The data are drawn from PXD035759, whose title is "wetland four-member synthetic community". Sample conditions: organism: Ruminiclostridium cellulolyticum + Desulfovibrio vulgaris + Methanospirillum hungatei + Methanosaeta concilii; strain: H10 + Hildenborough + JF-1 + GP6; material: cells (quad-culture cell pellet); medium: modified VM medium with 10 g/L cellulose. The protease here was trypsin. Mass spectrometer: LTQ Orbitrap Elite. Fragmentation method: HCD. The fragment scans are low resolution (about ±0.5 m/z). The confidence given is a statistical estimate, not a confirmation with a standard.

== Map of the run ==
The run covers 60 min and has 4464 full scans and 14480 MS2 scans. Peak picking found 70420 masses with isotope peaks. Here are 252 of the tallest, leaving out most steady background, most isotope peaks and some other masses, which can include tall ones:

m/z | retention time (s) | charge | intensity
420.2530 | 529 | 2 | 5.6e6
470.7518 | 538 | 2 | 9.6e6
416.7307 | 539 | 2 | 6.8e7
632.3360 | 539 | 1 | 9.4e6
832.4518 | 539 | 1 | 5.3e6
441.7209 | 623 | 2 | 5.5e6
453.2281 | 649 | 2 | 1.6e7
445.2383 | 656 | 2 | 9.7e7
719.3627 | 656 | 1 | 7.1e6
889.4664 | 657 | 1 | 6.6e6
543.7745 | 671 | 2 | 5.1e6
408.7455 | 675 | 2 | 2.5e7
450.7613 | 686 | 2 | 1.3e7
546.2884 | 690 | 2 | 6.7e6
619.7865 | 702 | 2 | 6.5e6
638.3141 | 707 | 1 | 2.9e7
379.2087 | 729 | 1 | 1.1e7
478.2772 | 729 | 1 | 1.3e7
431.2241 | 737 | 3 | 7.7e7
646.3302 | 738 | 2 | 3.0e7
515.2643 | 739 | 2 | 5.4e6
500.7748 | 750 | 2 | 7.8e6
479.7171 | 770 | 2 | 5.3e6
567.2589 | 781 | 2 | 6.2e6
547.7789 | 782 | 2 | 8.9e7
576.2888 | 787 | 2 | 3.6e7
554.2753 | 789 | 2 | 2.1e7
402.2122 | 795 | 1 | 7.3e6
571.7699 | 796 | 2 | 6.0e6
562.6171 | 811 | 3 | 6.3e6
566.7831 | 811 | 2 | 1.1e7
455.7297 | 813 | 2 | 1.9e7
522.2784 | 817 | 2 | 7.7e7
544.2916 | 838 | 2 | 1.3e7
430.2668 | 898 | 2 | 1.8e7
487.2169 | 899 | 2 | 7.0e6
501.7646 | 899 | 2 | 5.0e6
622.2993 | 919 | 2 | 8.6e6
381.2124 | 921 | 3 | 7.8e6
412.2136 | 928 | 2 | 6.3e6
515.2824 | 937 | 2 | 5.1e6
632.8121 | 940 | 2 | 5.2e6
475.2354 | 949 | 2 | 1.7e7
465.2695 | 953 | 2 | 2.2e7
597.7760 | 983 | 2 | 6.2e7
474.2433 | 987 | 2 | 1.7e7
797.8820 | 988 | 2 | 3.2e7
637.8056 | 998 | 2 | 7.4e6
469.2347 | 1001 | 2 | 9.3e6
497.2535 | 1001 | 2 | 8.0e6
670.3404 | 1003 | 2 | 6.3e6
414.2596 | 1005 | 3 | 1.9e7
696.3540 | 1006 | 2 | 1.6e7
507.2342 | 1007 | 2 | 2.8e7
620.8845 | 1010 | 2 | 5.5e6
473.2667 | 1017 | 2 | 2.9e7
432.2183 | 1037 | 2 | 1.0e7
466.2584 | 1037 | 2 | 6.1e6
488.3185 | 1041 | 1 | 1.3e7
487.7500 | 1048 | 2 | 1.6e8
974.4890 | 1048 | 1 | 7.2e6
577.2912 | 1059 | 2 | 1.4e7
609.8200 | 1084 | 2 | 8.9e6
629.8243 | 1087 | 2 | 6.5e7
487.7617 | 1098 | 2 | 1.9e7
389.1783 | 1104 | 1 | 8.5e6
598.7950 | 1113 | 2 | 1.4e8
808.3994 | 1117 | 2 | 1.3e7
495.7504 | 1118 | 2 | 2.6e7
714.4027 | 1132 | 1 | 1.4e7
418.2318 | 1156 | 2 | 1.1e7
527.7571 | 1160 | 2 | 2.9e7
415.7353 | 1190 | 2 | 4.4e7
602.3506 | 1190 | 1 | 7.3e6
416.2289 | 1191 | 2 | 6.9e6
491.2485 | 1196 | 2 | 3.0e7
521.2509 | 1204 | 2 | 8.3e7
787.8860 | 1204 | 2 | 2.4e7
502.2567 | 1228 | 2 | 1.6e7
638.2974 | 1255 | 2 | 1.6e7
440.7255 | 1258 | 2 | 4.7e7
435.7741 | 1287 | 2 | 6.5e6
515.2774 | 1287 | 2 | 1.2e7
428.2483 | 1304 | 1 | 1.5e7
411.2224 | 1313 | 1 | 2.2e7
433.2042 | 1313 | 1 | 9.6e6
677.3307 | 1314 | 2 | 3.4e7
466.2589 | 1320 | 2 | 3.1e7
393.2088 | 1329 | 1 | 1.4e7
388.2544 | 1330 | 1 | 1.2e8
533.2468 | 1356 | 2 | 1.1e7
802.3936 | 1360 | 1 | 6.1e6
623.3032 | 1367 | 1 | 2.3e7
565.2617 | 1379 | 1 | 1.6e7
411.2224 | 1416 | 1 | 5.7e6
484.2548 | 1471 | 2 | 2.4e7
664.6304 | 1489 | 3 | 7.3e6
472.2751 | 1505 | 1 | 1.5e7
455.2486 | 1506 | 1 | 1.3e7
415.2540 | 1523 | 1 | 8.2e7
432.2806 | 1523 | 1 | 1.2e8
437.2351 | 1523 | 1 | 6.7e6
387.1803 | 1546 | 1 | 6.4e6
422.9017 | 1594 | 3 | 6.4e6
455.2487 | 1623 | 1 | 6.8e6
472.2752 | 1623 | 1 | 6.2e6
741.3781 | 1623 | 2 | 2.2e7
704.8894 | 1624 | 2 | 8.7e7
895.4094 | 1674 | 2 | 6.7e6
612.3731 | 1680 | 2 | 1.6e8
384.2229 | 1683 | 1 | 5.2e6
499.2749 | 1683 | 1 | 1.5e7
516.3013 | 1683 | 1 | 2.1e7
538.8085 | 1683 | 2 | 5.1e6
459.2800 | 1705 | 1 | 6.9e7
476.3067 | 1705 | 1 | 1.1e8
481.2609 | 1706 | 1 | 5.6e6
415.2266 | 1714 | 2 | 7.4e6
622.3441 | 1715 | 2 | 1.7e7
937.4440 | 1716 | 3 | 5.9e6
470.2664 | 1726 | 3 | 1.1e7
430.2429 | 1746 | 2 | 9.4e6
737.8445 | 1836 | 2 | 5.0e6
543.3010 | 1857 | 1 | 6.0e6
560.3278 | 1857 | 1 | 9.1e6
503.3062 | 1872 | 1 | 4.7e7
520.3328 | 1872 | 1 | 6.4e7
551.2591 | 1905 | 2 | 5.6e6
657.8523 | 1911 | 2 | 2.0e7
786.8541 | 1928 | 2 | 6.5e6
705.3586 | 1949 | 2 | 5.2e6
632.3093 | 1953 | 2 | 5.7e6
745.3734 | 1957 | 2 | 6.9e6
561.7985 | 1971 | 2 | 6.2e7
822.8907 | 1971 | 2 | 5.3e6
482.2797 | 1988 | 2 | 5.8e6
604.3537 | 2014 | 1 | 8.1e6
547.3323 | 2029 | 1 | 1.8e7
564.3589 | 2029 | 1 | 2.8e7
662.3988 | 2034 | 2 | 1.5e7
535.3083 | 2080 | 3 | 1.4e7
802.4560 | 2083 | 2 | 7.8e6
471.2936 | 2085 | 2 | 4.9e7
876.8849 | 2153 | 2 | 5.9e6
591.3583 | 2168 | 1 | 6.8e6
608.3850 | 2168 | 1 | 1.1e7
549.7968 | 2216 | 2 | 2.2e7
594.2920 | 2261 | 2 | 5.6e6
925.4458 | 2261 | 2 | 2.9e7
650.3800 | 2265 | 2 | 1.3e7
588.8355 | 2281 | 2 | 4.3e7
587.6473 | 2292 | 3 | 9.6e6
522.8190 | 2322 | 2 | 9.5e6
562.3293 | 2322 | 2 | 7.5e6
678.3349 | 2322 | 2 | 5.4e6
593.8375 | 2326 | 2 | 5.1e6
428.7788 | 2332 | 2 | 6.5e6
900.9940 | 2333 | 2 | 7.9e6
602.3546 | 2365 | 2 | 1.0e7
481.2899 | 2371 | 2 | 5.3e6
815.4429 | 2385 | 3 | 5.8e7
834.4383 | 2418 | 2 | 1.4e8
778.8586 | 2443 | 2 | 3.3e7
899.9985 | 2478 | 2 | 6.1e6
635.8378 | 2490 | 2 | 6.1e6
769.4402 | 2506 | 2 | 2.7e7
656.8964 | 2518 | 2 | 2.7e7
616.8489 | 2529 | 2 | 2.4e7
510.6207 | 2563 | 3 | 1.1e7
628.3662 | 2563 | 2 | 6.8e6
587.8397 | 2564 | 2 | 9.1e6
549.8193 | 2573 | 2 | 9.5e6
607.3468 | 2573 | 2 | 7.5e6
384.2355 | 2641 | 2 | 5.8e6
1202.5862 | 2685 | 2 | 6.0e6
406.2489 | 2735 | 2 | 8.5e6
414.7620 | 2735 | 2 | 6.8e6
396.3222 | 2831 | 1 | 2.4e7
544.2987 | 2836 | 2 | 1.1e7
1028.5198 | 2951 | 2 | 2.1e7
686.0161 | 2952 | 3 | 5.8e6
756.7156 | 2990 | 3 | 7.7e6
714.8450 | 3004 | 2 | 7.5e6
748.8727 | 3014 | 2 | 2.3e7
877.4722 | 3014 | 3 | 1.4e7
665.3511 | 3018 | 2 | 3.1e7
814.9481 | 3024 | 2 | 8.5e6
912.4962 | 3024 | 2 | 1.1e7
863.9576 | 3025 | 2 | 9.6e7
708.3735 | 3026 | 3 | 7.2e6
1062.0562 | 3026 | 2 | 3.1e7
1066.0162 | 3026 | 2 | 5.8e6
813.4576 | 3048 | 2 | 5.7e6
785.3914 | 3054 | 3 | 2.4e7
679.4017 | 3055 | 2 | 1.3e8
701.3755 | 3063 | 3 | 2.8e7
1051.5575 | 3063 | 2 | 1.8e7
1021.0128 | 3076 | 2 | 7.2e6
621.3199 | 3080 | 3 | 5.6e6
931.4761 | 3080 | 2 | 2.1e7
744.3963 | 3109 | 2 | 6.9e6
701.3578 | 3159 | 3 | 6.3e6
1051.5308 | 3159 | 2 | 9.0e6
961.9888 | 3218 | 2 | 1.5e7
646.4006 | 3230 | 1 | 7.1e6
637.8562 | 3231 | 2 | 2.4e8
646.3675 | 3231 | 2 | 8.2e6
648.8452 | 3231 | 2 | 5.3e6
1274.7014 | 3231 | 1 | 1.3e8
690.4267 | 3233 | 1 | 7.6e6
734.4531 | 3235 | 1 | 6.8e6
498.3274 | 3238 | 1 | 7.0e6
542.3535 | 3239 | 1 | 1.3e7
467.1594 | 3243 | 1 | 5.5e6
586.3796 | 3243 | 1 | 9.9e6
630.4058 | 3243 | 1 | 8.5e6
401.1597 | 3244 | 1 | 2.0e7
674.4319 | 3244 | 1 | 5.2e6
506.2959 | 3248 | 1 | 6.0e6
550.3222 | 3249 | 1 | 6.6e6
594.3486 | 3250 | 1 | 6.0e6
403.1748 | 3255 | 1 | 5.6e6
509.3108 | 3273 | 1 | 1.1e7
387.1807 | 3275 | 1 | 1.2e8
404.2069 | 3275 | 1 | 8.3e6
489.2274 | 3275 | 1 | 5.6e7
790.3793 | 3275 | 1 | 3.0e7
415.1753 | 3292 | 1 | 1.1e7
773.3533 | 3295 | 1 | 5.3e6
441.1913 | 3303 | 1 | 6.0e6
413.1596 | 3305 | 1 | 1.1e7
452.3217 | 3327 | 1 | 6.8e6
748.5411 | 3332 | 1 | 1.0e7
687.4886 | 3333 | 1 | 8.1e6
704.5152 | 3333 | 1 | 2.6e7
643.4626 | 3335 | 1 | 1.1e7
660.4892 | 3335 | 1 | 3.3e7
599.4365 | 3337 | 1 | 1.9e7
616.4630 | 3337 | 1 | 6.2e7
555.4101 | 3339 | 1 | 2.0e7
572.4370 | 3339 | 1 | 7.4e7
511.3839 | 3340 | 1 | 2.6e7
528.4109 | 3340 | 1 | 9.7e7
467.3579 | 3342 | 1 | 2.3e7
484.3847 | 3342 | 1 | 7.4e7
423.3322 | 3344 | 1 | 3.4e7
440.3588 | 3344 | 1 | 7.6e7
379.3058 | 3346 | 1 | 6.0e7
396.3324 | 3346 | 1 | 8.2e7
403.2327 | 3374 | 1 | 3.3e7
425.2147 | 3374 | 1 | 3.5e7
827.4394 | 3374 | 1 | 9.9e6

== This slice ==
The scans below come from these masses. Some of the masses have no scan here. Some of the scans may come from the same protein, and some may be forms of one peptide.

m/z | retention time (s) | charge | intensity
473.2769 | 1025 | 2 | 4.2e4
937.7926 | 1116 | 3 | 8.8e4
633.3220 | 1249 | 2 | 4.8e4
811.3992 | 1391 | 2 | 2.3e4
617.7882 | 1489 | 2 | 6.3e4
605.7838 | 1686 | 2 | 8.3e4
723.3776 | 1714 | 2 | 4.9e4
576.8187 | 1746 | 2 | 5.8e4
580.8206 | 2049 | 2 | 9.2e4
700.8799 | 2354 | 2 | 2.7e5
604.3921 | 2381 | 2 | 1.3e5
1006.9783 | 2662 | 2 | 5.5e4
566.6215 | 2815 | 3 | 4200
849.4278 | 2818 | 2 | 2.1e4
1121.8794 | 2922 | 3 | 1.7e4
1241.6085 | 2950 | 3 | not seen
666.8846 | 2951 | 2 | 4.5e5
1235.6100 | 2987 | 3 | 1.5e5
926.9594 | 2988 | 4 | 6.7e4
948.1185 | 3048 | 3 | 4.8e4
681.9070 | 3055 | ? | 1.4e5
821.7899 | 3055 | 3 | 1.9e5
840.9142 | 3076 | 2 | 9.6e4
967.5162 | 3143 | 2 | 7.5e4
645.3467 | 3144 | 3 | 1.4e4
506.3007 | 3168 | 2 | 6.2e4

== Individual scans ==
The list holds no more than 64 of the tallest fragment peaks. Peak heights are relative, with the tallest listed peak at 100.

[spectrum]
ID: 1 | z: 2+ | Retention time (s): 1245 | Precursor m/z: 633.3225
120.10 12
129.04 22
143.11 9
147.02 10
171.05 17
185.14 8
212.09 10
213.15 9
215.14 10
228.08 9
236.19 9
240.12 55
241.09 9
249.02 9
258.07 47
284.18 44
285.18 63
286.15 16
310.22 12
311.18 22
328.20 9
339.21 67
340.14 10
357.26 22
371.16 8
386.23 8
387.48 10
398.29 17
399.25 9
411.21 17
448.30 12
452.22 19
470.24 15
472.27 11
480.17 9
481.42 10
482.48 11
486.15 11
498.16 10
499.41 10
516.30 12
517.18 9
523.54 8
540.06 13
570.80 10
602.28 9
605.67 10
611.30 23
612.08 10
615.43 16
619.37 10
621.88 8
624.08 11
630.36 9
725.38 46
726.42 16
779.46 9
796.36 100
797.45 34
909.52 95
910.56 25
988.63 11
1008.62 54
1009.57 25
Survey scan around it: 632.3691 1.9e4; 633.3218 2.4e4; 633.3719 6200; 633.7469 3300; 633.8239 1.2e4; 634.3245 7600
Peak annotations: 796.36 = y7 | 909.52 = y8 | 339.21 = b3-H2O | 240.12 = b2-H2O | 1008.62 = y9 | 258.07 = b2 | 725.38 = y6 | 797.45 = y7 isotope | 1009.57 = y9 isotope | 910.56 = y8 isotope | 611.30 = y5 | 357.26 = b3 | 452.22 = b4-H2O | 411.21 = y3 | 470.24 = b4 | 310.22 = y2 | 147.02 = y1
Top hit: EQVLANAETYK (confidence 0.99)
Source protein: Tyrosine--tRNA ligase (tyrS, Q72DH6, Nitratidesulfovibrio vulgaris)

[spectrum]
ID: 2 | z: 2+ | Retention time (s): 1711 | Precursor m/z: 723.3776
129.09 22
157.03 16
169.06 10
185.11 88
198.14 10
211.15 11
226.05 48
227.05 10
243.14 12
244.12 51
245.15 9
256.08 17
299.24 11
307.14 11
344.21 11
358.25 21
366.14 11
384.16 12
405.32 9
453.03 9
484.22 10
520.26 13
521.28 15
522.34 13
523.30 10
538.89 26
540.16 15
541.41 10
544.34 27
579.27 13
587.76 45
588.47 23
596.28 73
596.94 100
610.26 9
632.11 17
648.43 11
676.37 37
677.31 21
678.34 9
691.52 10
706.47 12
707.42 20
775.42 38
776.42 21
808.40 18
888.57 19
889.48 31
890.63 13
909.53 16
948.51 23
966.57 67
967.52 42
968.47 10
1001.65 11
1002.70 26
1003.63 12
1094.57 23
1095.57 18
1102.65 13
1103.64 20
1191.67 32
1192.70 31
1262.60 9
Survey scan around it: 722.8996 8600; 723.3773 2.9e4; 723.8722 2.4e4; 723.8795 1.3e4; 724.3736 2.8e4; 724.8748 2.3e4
Peak annotations: 226.05 = b3-NH3 | 775.42 = y7 | 676.37 = y6 | 129.09 = b2 | 677.31 = y6 isotope | 776.42 = y7 isotope | 888.57 = y8 | 909.53 = b10-NH3 | 540.16 = b6-H2O | 1102.65 = y10 | 520.26 = y4 | 243.14 = b3 | 344.21 = b4 | 1001.65 = y9 | 405.32 = y3
Top hit: AGNTTLLVGVDEEK (confidence 0.90)
Source protein: Nitrogen regulatory protein P-II (Ccel_0157, B8I4J1)

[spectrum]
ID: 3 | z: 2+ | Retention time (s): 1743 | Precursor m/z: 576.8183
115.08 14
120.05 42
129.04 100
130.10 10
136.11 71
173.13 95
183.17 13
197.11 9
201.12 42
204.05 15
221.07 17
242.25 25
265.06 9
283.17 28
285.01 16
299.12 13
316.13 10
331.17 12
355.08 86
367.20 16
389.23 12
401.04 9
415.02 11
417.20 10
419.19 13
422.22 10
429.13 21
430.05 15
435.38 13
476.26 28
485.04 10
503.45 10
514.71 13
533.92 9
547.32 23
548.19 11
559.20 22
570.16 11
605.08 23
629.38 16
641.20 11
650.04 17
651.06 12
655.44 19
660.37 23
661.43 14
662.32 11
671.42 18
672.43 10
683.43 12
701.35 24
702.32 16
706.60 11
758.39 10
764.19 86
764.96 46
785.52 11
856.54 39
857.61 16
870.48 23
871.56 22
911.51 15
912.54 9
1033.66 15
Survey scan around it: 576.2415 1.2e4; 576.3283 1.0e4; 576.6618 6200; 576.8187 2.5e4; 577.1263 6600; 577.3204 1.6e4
Peak annotations: 136.11 = Imm-Y | 120.05 = y1 | 283.17 = y2 | 242.25 = b2 | 701.35 = y6 | 870.48 = b8 | 1033.66 = b9 | 911.51 = y8 | 435.38 = b4-NH3 | 912.54 = y8 isotope
Top hit: LKPLPTGYYT (confidence 0.98)
Source protein: cellulase (Ccel_0417, B8I5Y4)

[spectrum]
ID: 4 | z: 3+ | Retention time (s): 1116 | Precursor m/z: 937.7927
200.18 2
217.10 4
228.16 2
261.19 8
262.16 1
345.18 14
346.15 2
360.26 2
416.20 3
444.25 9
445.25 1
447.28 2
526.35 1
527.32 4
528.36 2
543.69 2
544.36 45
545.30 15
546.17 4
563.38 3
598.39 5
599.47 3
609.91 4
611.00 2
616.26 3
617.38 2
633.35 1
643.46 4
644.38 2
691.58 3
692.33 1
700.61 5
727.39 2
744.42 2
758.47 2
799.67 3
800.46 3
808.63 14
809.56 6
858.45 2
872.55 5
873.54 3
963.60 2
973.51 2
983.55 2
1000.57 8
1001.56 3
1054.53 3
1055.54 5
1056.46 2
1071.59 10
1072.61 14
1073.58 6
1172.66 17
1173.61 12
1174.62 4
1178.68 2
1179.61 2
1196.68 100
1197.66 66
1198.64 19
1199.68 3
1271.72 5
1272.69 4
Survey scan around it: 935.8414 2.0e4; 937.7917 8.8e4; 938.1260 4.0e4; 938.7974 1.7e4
Peak annotations: nothing assigned
Top hit: not identified

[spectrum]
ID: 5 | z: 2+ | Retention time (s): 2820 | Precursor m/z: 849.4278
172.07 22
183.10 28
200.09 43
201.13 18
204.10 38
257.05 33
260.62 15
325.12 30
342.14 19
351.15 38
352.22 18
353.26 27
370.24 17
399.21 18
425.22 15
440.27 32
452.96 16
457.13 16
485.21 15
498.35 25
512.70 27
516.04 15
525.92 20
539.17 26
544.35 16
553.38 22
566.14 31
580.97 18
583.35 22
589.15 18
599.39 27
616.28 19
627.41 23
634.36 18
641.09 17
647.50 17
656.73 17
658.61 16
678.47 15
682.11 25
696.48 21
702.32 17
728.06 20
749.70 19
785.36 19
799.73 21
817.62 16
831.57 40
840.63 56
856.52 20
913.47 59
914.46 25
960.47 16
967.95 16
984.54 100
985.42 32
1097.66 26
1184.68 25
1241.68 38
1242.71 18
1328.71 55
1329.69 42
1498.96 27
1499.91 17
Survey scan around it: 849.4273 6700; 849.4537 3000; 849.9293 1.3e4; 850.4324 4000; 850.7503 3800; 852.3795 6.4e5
Peak annotations: 984.54 = y10 | 913.47 = y9 | 840.63 = parent-H2O 2+ | 1328.71 = y14 | 200.09 = b2 | 1329.69 = y14 isotope | 204.10 = y2 | 1241.68 = y13 | 351.15 = y3 | 257.05 = b3 | 440.27 = b5-NH3 | 985.42 = y10 isotope | 183.10 = b2-NH3 | 353.26 = b4-NH3 | 1498.96 = y16 | 599.39 = y5 | 1097.66 = y11 | 1184.68 = y12 | 914.46 = y9 isotope | 498.35 = y4 | 172.07 = a2 | 583.35 = b7-H2O | 696.48 = b8-H2O | 856.52 = y8 | 785.36 = b9 or y17 2+ | 1242.71 = y13 isotope | 370.24 = b4 | 1499.91 = y16 isotope
Top hit: QAGLSGSIAGGAETFFGK (confidence 0.99)
Source protein: Protein-export membrane protein SecG (Ccel_2253, B8I4U0)

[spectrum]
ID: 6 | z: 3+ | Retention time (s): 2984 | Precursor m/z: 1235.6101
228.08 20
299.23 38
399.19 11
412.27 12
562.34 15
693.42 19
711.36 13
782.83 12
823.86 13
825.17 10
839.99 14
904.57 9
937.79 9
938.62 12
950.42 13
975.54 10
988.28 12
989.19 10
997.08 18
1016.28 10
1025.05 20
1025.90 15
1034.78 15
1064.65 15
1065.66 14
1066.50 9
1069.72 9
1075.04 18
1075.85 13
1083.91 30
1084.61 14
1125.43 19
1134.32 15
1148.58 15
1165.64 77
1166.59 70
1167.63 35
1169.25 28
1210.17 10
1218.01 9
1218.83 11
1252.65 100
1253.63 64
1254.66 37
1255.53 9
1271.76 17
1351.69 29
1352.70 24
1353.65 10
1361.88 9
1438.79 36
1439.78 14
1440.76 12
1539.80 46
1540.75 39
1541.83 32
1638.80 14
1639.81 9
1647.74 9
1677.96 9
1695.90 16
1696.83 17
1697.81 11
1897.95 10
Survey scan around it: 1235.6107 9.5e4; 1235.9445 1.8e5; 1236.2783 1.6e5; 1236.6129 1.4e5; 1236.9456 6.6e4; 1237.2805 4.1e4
Peak annotations: 1252.65 = y11 | 1165.64 = y10 | 1166.59 = y10 isotope | 1253.63 = y11 isotope | 1539.80 = y14 | 1540.75 = y14 isotope | 299.23 = b3 | 1438.79 = y13 | 1083.91 = b21 2+ | 1351.69 = y12 | 1352.70 = y12 isotope | 228.08 = b2 | 693.42 = y6 | 1696.83 = y16 isotope | 1695.90 = y16 | 1134.32 = b22 2+ | 1148.58 = y10-NH3 or b11-NH3 | 1064.65 = b10 | 562.34 = y5 | 1439.78 = y13 isotope | 1638.80 = y15 | 412.27 = b4 | 782.83 = b15 2+ | 1897.95 = y18 | 1639.81 = y15 isotope | 904.57 = b17 2+ | 1361.88 = b13 | 1647.74 = y31 2+
Top hit: NIAIGKNPQQTPVSDIMTTGVTSVSPDMEMSQVTK (confidence 0.99)
Source protein: Putative signal transduction protein with CBS domains (Ccel_1780, B8I2Y8)

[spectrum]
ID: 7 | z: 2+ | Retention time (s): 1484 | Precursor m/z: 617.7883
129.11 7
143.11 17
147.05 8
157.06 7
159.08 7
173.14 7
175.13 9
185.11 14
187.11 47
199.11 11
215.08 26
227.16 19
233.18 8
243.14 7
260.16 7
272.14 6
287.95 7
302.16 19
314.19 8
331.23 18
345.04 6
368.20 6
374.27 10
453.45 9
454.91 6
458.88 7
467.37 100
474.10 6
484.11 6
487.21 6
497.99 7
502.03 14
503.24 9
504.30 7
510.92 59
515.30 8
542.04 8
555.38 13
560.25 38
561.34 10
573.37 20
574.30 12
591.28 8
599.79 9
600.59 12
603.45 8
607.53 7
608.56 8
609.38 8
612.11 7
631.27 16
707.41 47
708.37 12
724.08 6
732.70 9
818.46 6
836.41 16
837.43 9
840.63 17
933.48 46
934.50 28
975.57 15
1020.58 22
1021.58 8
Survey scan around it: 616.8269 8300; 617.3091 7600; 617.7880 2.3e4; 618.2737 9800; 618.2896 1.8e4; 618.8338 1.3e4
Peak annotations: 467.37 = y9 2+ | 510.92 = y10 2+ | 707.41 = y7 | 187.11 = a2 | 933.48 = y9 | 560.25 = y6 | 934.50 = y9 isotope | 215.08 = b2 | 1020.58 = y10 | 302.16 = b3 | 331.23 = y3 | 836.41 = y8 | 708.37 = y7 isotope | 561.34 = y6 isotope | 503.24 = y5 | 837.43 = y8 isotope | 175.13 = y1 | 1021.58 = y10 isotope | 314.19 = y3-NH3 | 157.06 = y1-H2O | 818.46 = y8-H2O
Top hit: DVSPEFGGDVGR (confidence 0.99)
Source protein: S-layer domain protein (Ccel_0039, B8I3V0)

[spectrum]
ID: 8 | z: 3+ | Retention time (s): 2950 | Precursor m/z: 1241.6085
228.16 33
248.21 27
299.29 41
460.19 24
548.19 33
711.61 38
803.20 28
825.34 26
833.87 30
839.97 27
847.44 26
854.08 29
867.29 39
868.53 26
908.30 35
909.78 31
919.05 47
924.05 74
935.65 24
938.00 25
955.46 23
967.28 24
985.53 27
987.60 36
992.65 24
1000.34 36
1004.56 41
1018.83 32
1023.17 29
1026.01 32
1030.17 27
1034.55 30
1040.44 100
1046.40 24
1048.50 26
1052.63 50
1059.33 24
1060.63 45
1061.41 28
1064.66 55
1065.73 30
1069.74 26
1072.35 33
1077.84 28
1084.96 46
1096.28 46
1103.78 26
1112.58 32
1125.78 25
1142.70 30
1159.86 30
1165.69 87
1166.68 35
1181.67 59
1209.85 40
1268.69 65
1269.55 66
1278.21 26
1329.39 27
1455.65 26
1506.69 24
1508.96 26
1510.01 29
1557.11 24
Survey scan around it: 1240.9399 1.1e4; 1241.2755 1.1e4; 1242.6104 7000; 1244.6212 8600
Peak annotations: 1165.69 = b11 or y33 3+ | 1268.69 = y11 | 1181.67 = y10 | 1064.66 = b10 | 1084.96 = y30 3+ | 299.29 = b3 | 711.61 = b7 | 228.16 = b2 | 1065.73 = b10 isotope | 1023.17 = y19 2+ | 1329.39 = y25 2+ | 248.21 = y2 | 955.46 = b18 2+
Top hit: NIAIGKNPQQTPVSDIMTTGVTSVSPDM(+15.99)EMSQVTK via the M+2 peak (confidence 0.40); else NIAIGKNPQQTPVSDIMTTGVTSVSPDMEM(+15.99)SQVTK via the M+2 peak (confidence 0.40)
Source protein: Putative signal transduction protein with CBS domains (Ccel_1780, B8I2Y8), if the peptide is right

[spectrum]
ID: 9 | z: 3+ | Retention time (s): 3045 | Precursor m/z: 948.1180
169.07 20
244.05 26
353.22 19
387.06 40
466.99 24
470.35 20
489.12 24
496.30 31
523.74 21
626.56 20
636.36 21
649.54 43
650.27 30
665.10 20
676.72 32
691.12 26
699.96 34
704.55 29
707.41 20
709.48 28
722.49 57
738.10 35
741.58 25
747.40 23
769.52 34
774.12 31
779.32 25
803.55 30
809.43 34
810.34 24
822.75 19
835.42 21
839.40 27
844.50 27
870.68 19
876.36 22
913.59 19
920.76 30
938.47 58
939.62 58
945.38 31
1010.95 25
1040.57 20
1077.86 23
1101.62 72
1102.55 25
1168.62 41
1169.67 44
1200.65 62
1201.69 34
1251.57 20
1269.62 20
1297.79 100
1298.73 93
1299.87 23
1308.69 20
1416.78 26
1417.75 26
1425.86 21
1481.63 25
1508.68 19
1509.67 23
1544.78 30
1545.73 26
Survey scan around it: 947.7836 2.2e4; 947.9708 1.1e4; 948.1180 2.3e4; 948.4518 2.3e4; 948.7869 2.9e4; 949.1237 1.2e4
Peak annotations: nothing assigned
Top hit: no reliable match

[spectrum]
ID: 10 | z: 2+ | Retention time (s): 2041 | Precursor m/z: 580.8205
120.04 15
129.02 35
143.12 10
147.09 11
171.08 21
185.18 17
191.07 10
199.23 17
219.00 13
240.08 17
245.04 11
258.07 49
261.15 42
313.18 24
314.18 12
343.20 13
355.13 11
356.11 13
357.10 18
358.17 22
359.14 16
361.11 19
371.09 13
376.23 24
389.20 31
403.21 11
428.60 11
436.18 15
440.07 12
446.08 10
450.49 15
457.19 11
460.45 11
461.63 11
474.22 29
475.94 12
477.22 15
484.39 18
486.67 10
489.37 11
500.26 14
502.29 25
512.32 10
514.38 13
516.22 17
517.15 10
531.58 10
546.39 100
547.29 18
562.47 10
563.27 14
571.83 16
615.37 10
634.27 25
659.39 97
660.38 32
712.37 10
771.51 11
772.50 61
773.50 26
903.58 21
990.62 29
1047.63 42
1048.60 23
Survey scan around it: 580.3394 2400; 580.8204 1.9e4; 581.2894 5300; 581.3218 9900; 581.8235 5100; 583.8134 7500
Peak annotations: 546.39 = y5 | 659.39 = y6 | 772.50 = y7 | 258.07 = b3 | 261.15 = y2 | 1047.63 = y10 | 660.38 = y6 isotope | 389.20 = b4 | 990.62 = y9 | 773.50 = y7 isotope | 502.29 = b5 | 376.23 = y3 | 1048.60 = y10 isotope | 358.17 = y3-H2O | 171.08 = b2 | 903.58 = y8 | 547.29 = y5 isotope | 484.39 = b5-H2O | 240.08 = b3-H2O | 571.83 = parent-H2O 2+ | 147.09 = y1 | 489.37 = y4 | 615.37 = b6 | 143.12 = a2
Top hit: LGSMIIGIDNK (confidence 0.99)
Source protein: ABC3 transporter permease C-terminal domain-containing protein (Ccel_0856, B8I8J5)

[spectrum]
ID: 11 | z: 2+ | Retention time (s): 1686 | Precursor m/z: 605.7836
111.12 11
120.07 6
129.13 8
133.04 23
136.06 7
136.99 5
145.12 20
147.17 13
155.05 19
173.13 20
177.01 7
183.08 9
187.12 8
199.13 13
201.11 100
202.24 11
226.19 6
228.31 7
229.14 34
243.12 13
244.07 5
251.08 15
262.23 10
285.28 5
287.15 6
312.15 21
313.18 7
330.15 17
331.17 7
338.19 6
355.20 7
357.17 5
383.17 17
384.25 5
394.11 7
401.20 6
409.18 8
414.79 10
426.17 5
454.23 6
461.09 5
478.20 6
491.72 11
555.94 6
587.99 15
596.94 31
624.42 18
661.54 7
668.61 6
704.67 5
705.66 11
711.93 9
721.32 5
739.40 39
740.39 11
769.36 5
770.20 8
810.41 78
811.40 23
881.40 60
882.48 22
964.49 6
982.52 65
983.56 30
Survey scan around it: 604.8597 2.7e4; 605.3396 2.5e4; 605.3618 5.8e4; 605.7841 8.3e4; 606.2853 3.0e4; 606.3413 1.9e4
Peak annotations: 201.11 = a3 | 982.52 = y9 | 229.14 = b3 | 596.94 = parent-H2O 2+ | 983.56 = y9 isotope | 624.42 = y6 | 491.72 = y9 2+ | 262.23 = y2 | 409.18 = y3 | 120.07 = Imm-F | 964.49 = y9-H2O | 478.20 = y4-H2O | 721.32 = y7
Top hit: GGNFNPGASFSR (confidence 0.45)
Source protein: S-layer domain protein (Ccel_0039, B8I3V0), if the peptide is right

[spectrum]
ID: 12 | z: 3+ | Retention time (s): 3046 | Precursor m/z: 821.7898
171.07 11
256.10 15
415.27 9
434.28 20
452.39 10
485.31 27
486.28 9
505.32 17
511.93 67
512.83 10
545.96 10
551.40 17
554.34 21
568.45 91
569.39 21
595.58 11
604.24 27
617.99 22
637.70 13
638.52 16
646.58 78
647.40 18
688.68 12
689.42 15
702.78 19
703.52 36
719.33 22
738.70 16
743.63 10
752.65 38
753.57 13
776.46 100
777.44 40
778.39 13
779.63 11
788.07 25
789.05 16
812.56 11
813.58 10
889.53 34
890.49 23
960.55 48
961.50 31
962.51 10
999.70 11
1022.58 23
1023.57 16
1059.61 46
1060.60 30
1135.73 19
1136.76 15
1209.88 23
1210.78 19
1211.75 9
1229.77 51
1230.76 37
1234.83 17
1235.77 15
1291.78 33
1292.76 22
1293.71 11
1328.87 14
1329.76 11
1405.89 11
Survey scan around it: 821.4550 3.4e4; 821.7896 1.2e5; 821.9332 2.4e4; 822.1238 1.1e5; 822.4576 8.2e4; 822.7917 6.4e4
Peak annotations: 776.46 = y8 | 568.45 = b10 2+ | 646.58 = b12 2+ | 511.93 = b9 2+ | 1229.77 = y13 | 960.55 = y10 | 1059.61 = y11 | 777.44 = y8 isotope | 752.65 = b14 2+ | 1230.76 = y13 isotope | 889.53 = y9 | 1291.78 = b12 | 961.50 = y10 isotope | 1060.60 = y11 isotope | 604.24 = y6 | 788.07 = b15 2+ | 1022.58 = b9 | 617.99 = b11 2+ | 719.33 = y7 | 1292.76 = b12 isotope | 434.28 = y4 | 1135.73 = b10 | 505.32 = y5 | 551.40 = b5 | 1234.83 = b11 | 1023.57 = b9 isotope | 1136.76 = b10 isotope | 256.10 = b2 | 1235.77 = b11 isotope | 1328.87 = y14 | 1329.76 = y14 isotope | 452.39 = b4 | 743.63 = b14-H2O 2+
Top hit: RVPVVDQNNLVGIVALGDVATDAK (confidence 0.99)
Source protein: Putative signal transduction protein with CBS domains (Ccel_1780, B8I2Y8)

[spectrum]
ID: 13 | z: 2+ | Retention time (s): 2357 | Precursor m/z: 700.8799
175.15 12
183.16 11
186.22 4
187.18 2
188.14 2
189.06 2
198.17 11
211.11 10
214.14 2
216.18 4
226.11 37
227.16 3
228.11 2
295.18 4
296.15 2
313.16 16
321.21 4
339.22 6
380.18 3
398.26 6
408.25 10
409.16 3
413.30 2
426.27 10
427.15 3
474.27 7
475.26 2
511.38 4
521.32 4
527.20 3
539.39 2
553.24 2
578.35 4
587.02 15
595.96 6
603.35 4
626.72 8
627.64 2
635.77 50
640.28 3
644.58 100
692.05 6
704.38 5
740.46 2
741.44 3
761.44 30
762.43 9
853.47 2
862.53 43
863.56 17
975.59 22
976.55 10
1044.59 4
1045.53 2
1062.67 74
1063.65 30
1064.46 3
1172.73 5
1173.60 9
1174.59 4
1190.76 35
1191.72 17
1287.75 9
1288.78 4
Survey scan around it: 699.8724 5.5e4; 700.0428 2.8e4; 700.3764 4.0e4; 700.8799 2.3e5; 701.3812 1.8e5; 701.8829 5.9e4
Peak annotations: 644.58 = y11 2+ | 1062.67 = y9 | 862.53 = y7 | 1190.76 = y10 | 1063.65 = y9 isotope | 761.44 = y6 | 975.59 = y8 | 863.56 = y7 isotope | 1191.72 = y10 isotope | 587.02 = y10-H2O 2+ | 175.15 = y1 | 183.16 = a2 | 408.25 = b4-H2O | 426.27 = b4 | 211.11 = b2 | 976.55 = y8 isotope | 1173.60 = y10-NH3 | 1287.75 = y11 | 762.43 = y6 isotope | 474.27 = y3 | 339.22 = b3 | 595.96 = y10 2+ | 398.26 = a4 | 692.05 = parent-H2O 2+ | 704.38 = y5 | 1172.73 = y10-H2O | 603.35 = y4 | 1174.59 = y10-NH3 isotope | 1044.59 = y9-H2O | 521.32 = b5-H2O | 1288.78 = y11 isotope | 511.38 = a5 | 321.21 = b3-H2O | 427.15 = b4 isotope | 640.28 = b6 | 475.26 = y3 isotope | 539.39 = b5
Top hit: IPQSLTGTEWIR (confidence 0.99)
Source protein: cellulase (Ccel_0417, B8I5Y4)

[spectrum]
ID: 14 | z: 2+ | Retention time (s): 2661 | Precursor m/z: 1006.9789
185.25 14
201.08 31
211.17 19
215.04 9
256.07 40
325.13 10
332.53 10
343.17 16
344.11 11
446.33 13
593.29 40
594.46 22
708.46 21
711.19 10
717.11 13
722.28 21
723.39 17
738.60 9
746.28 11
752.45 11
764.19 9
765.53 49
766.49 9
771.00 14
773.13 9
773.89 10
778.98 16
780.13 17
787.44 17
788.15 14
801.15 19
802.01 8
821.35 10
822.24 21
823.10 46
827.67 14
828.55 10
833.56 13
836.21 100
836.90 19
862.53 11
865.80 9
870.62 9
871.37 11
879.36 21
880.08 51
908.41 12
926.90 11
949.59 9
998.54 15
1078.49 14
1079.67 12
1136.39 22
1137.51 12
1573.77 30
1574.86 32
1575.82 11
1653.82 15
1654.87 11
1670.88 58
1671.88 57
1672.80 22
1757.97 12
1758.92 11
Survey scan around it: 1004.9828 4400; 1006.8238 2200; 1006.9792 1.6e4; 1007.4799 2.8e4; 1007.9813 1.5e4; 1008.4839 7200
Peak annotations: nothing assigned
Top hit: unassigned

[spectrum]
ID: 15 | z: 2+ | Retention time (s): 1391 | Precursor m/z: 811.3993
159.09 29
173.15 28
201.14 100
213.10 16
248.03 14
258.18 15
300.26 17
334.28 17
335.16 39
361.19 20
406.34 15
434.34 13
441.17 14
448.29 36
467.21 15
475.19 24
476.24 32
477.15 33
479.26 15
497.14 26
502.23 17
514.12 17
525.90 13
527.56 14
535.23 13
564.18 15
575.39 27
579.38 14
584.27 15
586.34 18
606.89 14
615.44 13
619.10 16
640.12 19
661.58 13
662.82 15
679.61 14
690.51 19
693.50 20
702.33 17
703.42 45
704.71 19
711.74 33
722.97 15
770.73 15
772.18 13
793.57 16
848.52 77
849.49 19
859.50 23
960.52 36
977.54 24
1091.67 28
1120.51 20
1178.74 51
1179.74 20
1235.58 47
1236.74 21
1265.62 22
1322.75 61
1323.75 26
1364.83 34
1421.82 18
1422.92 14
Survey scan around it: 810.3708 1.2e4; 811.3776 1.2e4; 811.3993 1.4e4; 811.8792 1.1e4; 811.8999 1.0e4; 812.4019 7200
Peak annotations: 201.14 = b2 | 848.52 = y8 | 1322.75 = y13 | 1178.74 = y11 | 335.16 = y3 | 448.29 = y4 | 960.52 = y9-NH3 | 711.74 = y14 2+ | 1091.67 = y10 | 173.15 = a2 | 1323.75 = y13 isotope | 977.54 = y9 | 1265.62 = y12 | 1179.74 = y11 isotope | 849.49 = y8 isotope | 690.51 = y6 | 1421.82 = y14 | 300.26 = b3 | 1422.92 = y14 isotope
Top hit: AEVGSSNEGTLELSTK (confidence 0.99)
Source protein: Inclusion body protein (Ccel_2148, B8I458)

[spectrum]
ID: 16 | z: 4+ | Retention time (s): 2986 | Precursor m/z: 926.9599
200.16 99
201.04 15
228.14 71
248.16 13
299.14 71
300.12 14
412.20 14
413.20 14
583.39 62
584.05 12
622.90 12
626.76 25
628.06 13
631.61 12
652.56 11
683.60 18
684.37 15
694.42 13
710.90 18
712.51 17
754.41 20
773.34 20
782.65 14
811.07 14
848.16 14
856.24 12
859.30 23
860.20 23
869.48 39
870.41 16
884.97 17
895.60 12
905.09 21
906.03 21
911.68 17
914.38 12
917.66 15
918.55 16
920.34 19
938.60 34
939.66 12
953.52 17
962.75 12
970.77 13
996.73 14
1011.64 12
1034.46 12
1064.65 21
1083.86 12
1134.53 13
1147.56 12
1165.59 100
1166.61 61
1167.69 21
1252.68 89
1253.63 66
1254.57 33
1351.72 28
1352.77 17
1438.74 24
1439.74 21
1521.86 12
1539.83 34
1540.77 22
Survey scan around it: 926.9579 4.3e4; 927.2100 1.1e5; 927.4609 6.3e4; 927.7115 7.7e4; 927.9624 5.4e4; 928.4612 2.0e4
The same neutral mass as scan 6, in a different charge state and at about the same time. Shared peaks include scan 6's b15 2+, b21 2+, b22 2+, y10, y11, y12, y13 and y14.
Peak annotations: 1165.59 = y10 | 200.16 = a2 | 1252.68 = y11 | 299.14 = b3 | 228.14 = b2 | 1253.63 = y11 isotope | 583.39 = b11 2+ or y10 2+ | 1166.61 = y10 isotope | 1539.83 = y14 | 1351.72 = y12 | 1438.74 = y13 | 1540.77 = y14 isotope | 1064.65 = b10 | 1439.74 = y13 isotope | 1352.77 = y12 isotope | 953.52 = y8 | 918.55 = b9-H2O | 996.73 = b19-H2O 2+ | 782.65 = b15 2+ | 412.20 = b4 | 1134.53 = b22 2+ | 248.16 = y2 | 694.42 = b7-NH3 | 1147.56 = y10-H2O or b11-H2O | 895.60 = b17-H2O 2+ | 1034.46 = b20 2+ | 1083.86 = b21 2+
Top hit: NIAIGKNPQQTPVSDIMTTGVTSVSPDMEMSQVTK (confidence 0.90)
Source protein: Putative signal transduction protein with CBS domains (Ccel_1780, B8I2Y8)

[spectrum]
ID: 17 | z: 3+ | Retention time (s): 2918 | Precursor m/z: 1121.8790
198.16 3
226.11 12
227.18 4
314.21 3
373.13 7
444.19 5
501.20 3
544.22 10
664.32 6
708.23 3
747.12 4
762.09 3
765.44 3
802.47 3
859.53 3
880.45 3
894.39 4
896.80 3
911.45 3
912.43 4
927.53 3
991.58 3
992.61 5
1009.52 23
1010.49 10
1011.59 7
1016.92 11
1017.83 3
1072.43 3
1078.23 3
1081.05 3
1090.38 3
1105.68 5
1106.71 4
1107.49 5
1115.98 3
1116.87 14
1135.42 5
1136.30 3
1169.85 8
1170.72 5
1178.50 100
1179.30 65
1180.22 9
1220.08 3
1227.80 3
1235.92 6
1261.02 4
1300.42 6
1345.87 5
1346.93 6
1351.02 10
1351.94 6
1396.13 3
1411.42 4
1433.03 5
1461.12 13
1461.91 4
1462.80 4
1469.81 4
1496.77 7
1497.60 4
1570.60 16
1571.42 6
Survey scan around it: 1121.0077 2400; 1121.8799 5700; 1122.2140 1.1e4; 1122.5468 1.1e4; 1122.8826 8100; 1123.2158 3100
Peak annotations: nothing assigned
Top hit: no confident match

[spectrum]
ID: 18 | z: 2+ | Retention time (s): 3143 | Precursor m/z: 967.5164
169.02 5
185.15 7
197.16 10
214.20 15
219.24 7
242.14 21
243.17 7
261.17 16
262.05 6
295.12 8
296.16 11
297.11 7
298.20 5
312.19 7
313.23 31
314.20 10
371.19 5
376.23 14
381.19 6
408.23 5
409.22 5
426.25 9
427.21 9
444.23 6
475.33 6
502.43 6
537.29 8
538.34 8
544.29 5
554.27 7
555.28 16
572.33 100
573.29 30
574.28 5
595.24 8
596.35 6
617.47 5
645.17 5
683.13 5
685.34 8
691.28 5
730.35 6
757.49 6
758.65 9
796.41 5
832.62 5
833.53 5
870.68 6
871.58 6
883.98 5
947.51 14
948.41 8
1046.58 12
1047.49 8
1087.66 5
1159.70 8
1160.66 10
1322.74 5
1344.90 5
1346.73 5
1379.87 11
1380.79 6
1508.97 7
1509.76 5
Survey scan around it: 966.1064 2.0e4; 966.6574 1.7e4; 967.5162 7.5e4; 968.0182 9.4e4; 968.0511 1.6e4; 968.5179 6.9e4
Peak annotations: 572.33 = y5 | 313.23 = b3 | 573.29 = y5 isotope | 242.14 = b2 | 261.17 = y2 | 555.28 = b5 or y5-NH3 | 214.20 = a2 | 376.23 = y3 | 947.51 = y8 | 1046.58 = y9 | 296.16 = b3-NH3 | 1379.87 = y12 | 426.25 = b4 | 685.34 = y6 | 595.24 = b6-NH3 | 948.41 = y8 isotope | 1047.49 = y9 isotope | 1159.70 = y10 | 295.12 = b3-H2O | 538.34 = b5-NH3 | 537.29 = b5-H2O | 554.27 = y5-H2O | 1380.79 = y12 isotope | 871.58 = b8-NH3 | 757.49 = b7-H2O | 475.33 = y4 | 832.62 = y7 | 1322.74 = y11 | 409.22 = b4-NH3 | 408.23 = b4-H2O
Top hit: QLALEGYIVDFIPVDNK (confidence 0.99)
Source protein: Aminotransferase class V (Ccel_1684, B8I2P2)

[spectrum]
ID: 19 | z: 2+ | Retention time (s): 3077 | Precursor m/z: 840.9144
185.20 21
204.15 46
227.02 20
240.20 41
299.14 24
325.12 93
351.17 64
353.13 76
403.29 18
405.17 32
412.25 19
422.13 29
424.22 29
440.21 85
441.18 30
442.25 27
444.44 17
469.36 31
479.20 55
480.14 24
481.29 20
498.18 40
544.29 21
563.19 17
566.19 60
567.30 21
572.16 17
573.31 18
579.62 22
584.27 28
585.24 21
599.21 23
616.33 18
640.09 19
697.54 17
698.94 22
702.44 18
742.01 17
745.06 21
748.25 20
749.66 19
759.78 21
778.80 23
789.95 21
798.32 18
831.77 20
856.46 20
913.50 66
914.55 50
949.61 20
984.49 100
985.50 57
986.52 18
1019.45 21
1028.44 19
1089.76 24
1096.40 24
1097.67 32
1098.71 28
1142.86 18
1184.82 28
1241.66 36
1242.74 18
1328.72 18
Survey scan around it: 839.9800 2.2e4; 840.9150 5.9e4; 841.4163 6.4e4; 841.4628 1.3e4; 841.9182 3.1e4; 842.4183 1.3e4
Relative to scan 5, this peptide measures about 17.03 Da lighter. The peaks in common include scan 5's y4, y5, y8, y9, y10, y11, y13 and y14. Moved by the same mass: scan 5's b3 to 240.20, b4 to 353.13.
Peak annotations: 984.49 = y10 | 440.21 = b5 | 353.13 = b4 | 913.50 = y9 | 351.17 = y3 | 566.19 = b7-H2O | 985.50 = y10 isotope | 479.20 = b6-H2O | 204.15 = y2 | 240.20 = b3 | 498.18 = y4 | 1241.66 = y13 | 1097.67 = y11 | 441.18 = b5 isotope | 422.13 = b5-H2O | 584.27 = b7 | 1098.71 = y11 isotope | 599.21 = y5 | 831.77 = parent-H2O 2+ | 856.46 = y8 | 412.25 = a5 | 1242.74 = y13 isotope | 1328.72 = y14
Top hit: (-17.03)-QAGLSGSIAGGAETFFGK (confidence 0.99)
Source protein: Protein-export membrane protein SecG (Ccel_2253, B8I4U0)

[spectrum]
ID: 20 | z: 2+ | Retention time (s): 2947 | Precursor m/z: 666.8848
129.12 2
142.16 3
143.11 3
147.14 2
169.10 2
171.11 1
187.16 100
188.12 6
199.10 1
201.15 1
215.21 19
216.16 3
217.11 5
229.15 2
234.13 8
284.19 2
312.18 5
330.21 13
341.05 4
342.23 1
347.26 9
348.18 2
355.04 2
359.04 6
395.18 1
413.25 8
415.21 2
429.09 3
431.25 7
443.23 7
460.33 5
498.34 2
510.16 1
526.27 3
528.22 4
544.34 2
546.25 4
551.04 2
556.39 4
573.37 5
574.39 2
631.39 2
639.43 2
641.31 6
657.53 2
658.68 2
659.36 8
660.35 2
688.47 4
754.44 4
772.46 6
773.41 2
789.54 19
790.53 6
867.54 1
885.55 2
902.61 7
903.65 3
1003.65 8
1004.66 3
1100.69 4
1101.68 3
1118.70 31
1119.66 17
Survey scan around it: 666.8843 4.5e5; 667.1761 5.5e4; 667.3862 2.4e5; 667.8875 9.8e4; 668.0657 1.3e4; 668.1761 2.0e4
Peak annotations: 187.16 = a2 | 1118.70 = y10 | 789.54 = y7 | 215.21 = b2 | 1119.66 = y10 isotope | 330.21 = b3 | 347.26 = y3 | 413.25 = b4-H2O | 1003.65 = y9 | 234.13 = y2 | 902.61 = y8 | 431.25 = b4 | 772.46 = y7-NH3 | 790.53 = y7 isotope | 460.33 = y4 | 312.18 = b3-H2O | 573.37 = y5 | 217.11 = y2-NH3 | 1100.69 = y10-H2O | 556.39 = y5-NH3 | 688.47 = y6 | 1004.66 = y9 isotope | 903.65 = y8 isotope | 526.27 = b5-H2O | 773.41 = y7-NH3 isotope | 885.55 = y8-NH3 | 544.34 = b5 | 147.14 = y1 | 129.12 = y1-H2O | 574.39 = y5 isotope
Top hit: TIDTITDLIISK (confidence 0.99)
Source protein: Carrier domain-containing protein (Ccel_0987, B8I989)

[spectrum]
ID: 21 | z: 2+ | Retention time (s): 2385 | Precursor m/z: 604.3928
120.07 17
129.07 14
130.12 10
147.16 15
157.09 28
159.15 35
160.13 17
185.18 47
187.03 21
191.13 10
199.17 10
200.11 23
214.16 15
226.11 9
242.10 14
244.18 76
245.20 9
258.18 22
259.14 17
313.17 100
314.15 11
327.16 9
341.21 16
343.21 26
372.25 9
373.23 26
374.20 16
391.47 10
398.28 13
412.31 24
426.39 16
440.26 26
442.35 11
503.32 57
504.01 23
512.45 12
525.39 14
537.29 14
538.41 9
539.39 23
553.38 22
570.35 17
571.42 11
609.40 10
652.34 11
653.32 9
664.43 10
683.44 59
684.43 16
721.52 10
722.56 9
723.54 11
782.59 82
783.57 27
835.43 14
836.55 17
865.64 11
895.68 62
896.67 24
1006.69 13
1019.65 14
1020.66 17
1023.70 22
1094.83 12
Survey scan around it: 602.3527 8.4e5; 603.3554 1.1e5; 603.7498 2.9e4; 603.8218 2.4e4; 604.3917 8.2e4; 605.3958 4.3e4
Peak annotations: 313.17 = b3 | 782.59 = y7 | 244.18 = y2 | 895.68 = y8 | 683.44 = y6 | 185.18 = b2 | 157.09 = a2 | 783.57 = y7 isotope | 343.21 = y3 | 896.67 = y8 isotope | 1023.70 = y9 | 553.38 = y5-NH3 | 570.35 = y5 | 426.39 = b4 | 684.43 = y6 isotope | 147.16 = y1 | 129.07 = y1-H2O | 525.39 = b5 | 1006.69 = y9-NH3 | 398.28 = a4 | 1094.83 = y10 | 512.45 = y9 2+ | 865.64 = b8 | 442.35 = y4 | 226.11 = y2-H2O
Top hit: IAQIVLQVVPK (confidence 0.99)
Source protein: dUTP diphosphatase (Ccel_0177, B8I4L1)

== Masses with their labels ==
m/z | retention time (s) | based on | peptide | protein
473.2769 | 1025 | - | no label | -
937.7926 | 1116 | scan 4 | no label | -
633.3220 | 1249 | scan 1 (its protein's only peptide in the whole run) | EQVLANAETYK | tyrS (rests on one peptide)
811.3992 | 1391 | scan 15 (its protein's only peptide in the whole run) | AEVGSSNEGTLELSTK | Inclusion body protein (B8I458) (rests on one peptide)
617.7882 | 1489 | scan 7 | DVSPEFGGDVGR | S-layer domain protein (B8I3V0)
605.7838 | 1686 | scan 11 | GGNFNPGASFSR (only a guess) | S-layer domain protein (B8I3V0), if the peptide is right
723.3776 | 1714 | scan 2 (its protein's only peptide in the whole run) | AGNTTLLVGVDEEK | Nitrogen regulatory protein P-II (B8I4J1) (rests on one peptide)
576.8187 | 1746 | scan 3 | LKPLPTGYYT | cellulase (B8I5Y4)
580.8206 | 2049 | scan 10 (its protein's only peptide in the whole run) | LGSMIIGIDNK | ABC3 transporter permease C-terminal domain-containing protein (B8I8J5) (rests on one peptide)
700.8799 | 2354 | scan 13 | IPQSLTGTEWIR | cellulase (B8I5Y4)
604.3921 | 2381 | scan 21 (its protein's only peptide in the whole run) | IAQIVLQVVPK | dUTP diphosphatase (B8I4L1) (rests on one peptide)
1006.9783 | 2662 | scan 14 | no label | -
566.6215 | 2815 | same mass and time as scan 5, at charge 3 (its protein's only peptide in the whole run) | QAGLSGSIAGGAETFFGK | Protein-export membrane protein SecG (B8I4U0) (rests on one peptide)
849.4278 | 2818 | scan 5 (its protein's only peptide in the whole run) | QAGLSGSIAGGAETFFGK | Protein-export membrane protein SecG (B8I4U0) (rests on one peptide)
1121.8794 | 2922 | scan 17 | no label | -
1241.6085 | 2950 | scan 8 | NIAIGKNPQQTPVSDIMTTGVTSVSPDM(+15.99)EMSQVTK via the M+2 peak (only a guess) | Putative signal transduction protein with CBS domains (B8I2Y8), if the peptide is right
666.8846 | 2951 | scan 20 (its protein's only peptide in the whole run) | TIDTITDLIISK | Carrier domain-containing protein (B8I989) (rests on one peptide)
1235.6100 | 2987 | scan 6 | NIAIGKNPQQTPVSDIMTTGVTSVSPDMEMSQVTK | Putative signal transduction protein with CBS domains (B8I2Y8)
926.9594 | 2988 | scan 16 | NIAIGKNPQQTPVSDIMTTGVTSVSPDMEMSQVTK | Putative signal transduction protein with CBS domains (B8I2Y8)
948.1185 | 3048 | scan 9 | no label | -
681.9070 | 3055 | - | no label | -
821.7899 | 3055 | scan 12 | RVPVVDQNNLVGIVALGDVATDAK | Putative signal transduction protein with CBS domains (B8I2Y8)
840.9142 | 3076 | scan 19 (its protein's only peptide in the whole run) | (-17.03)-QAGLSGSIAGGAETFFGK | Protein-export membrane protein SecG (B8I4U0) (rests on one peptide)
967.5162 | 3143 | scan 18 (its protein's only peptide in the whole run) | QLALEGYIVDFIPVDNK | Aminotransferase class V (B8I2P2) (rests on one peptide)
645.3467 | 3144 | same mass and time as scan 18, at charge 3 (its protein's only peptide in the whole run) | QLALEGYIVDFIPVDNK | Aminotransferase class V (B8I2P2) (rests on one peptide)
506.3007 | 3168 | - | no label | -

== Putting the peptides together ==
- Scans 3 and 13: 2 peptides of cellulase (Ccel_0417, B8I5Y4). These scans cover residues 145-154 and 672-683 of its 848 residues.
- Scans 6, 12 and 16: 2 peptides of Putative signal transduction protein with CBS domains (Ccel_1780, B8I2Y8). These scans cover residues 56-90 and 99-122 of its 141 residues. Scan 8 may belong here too.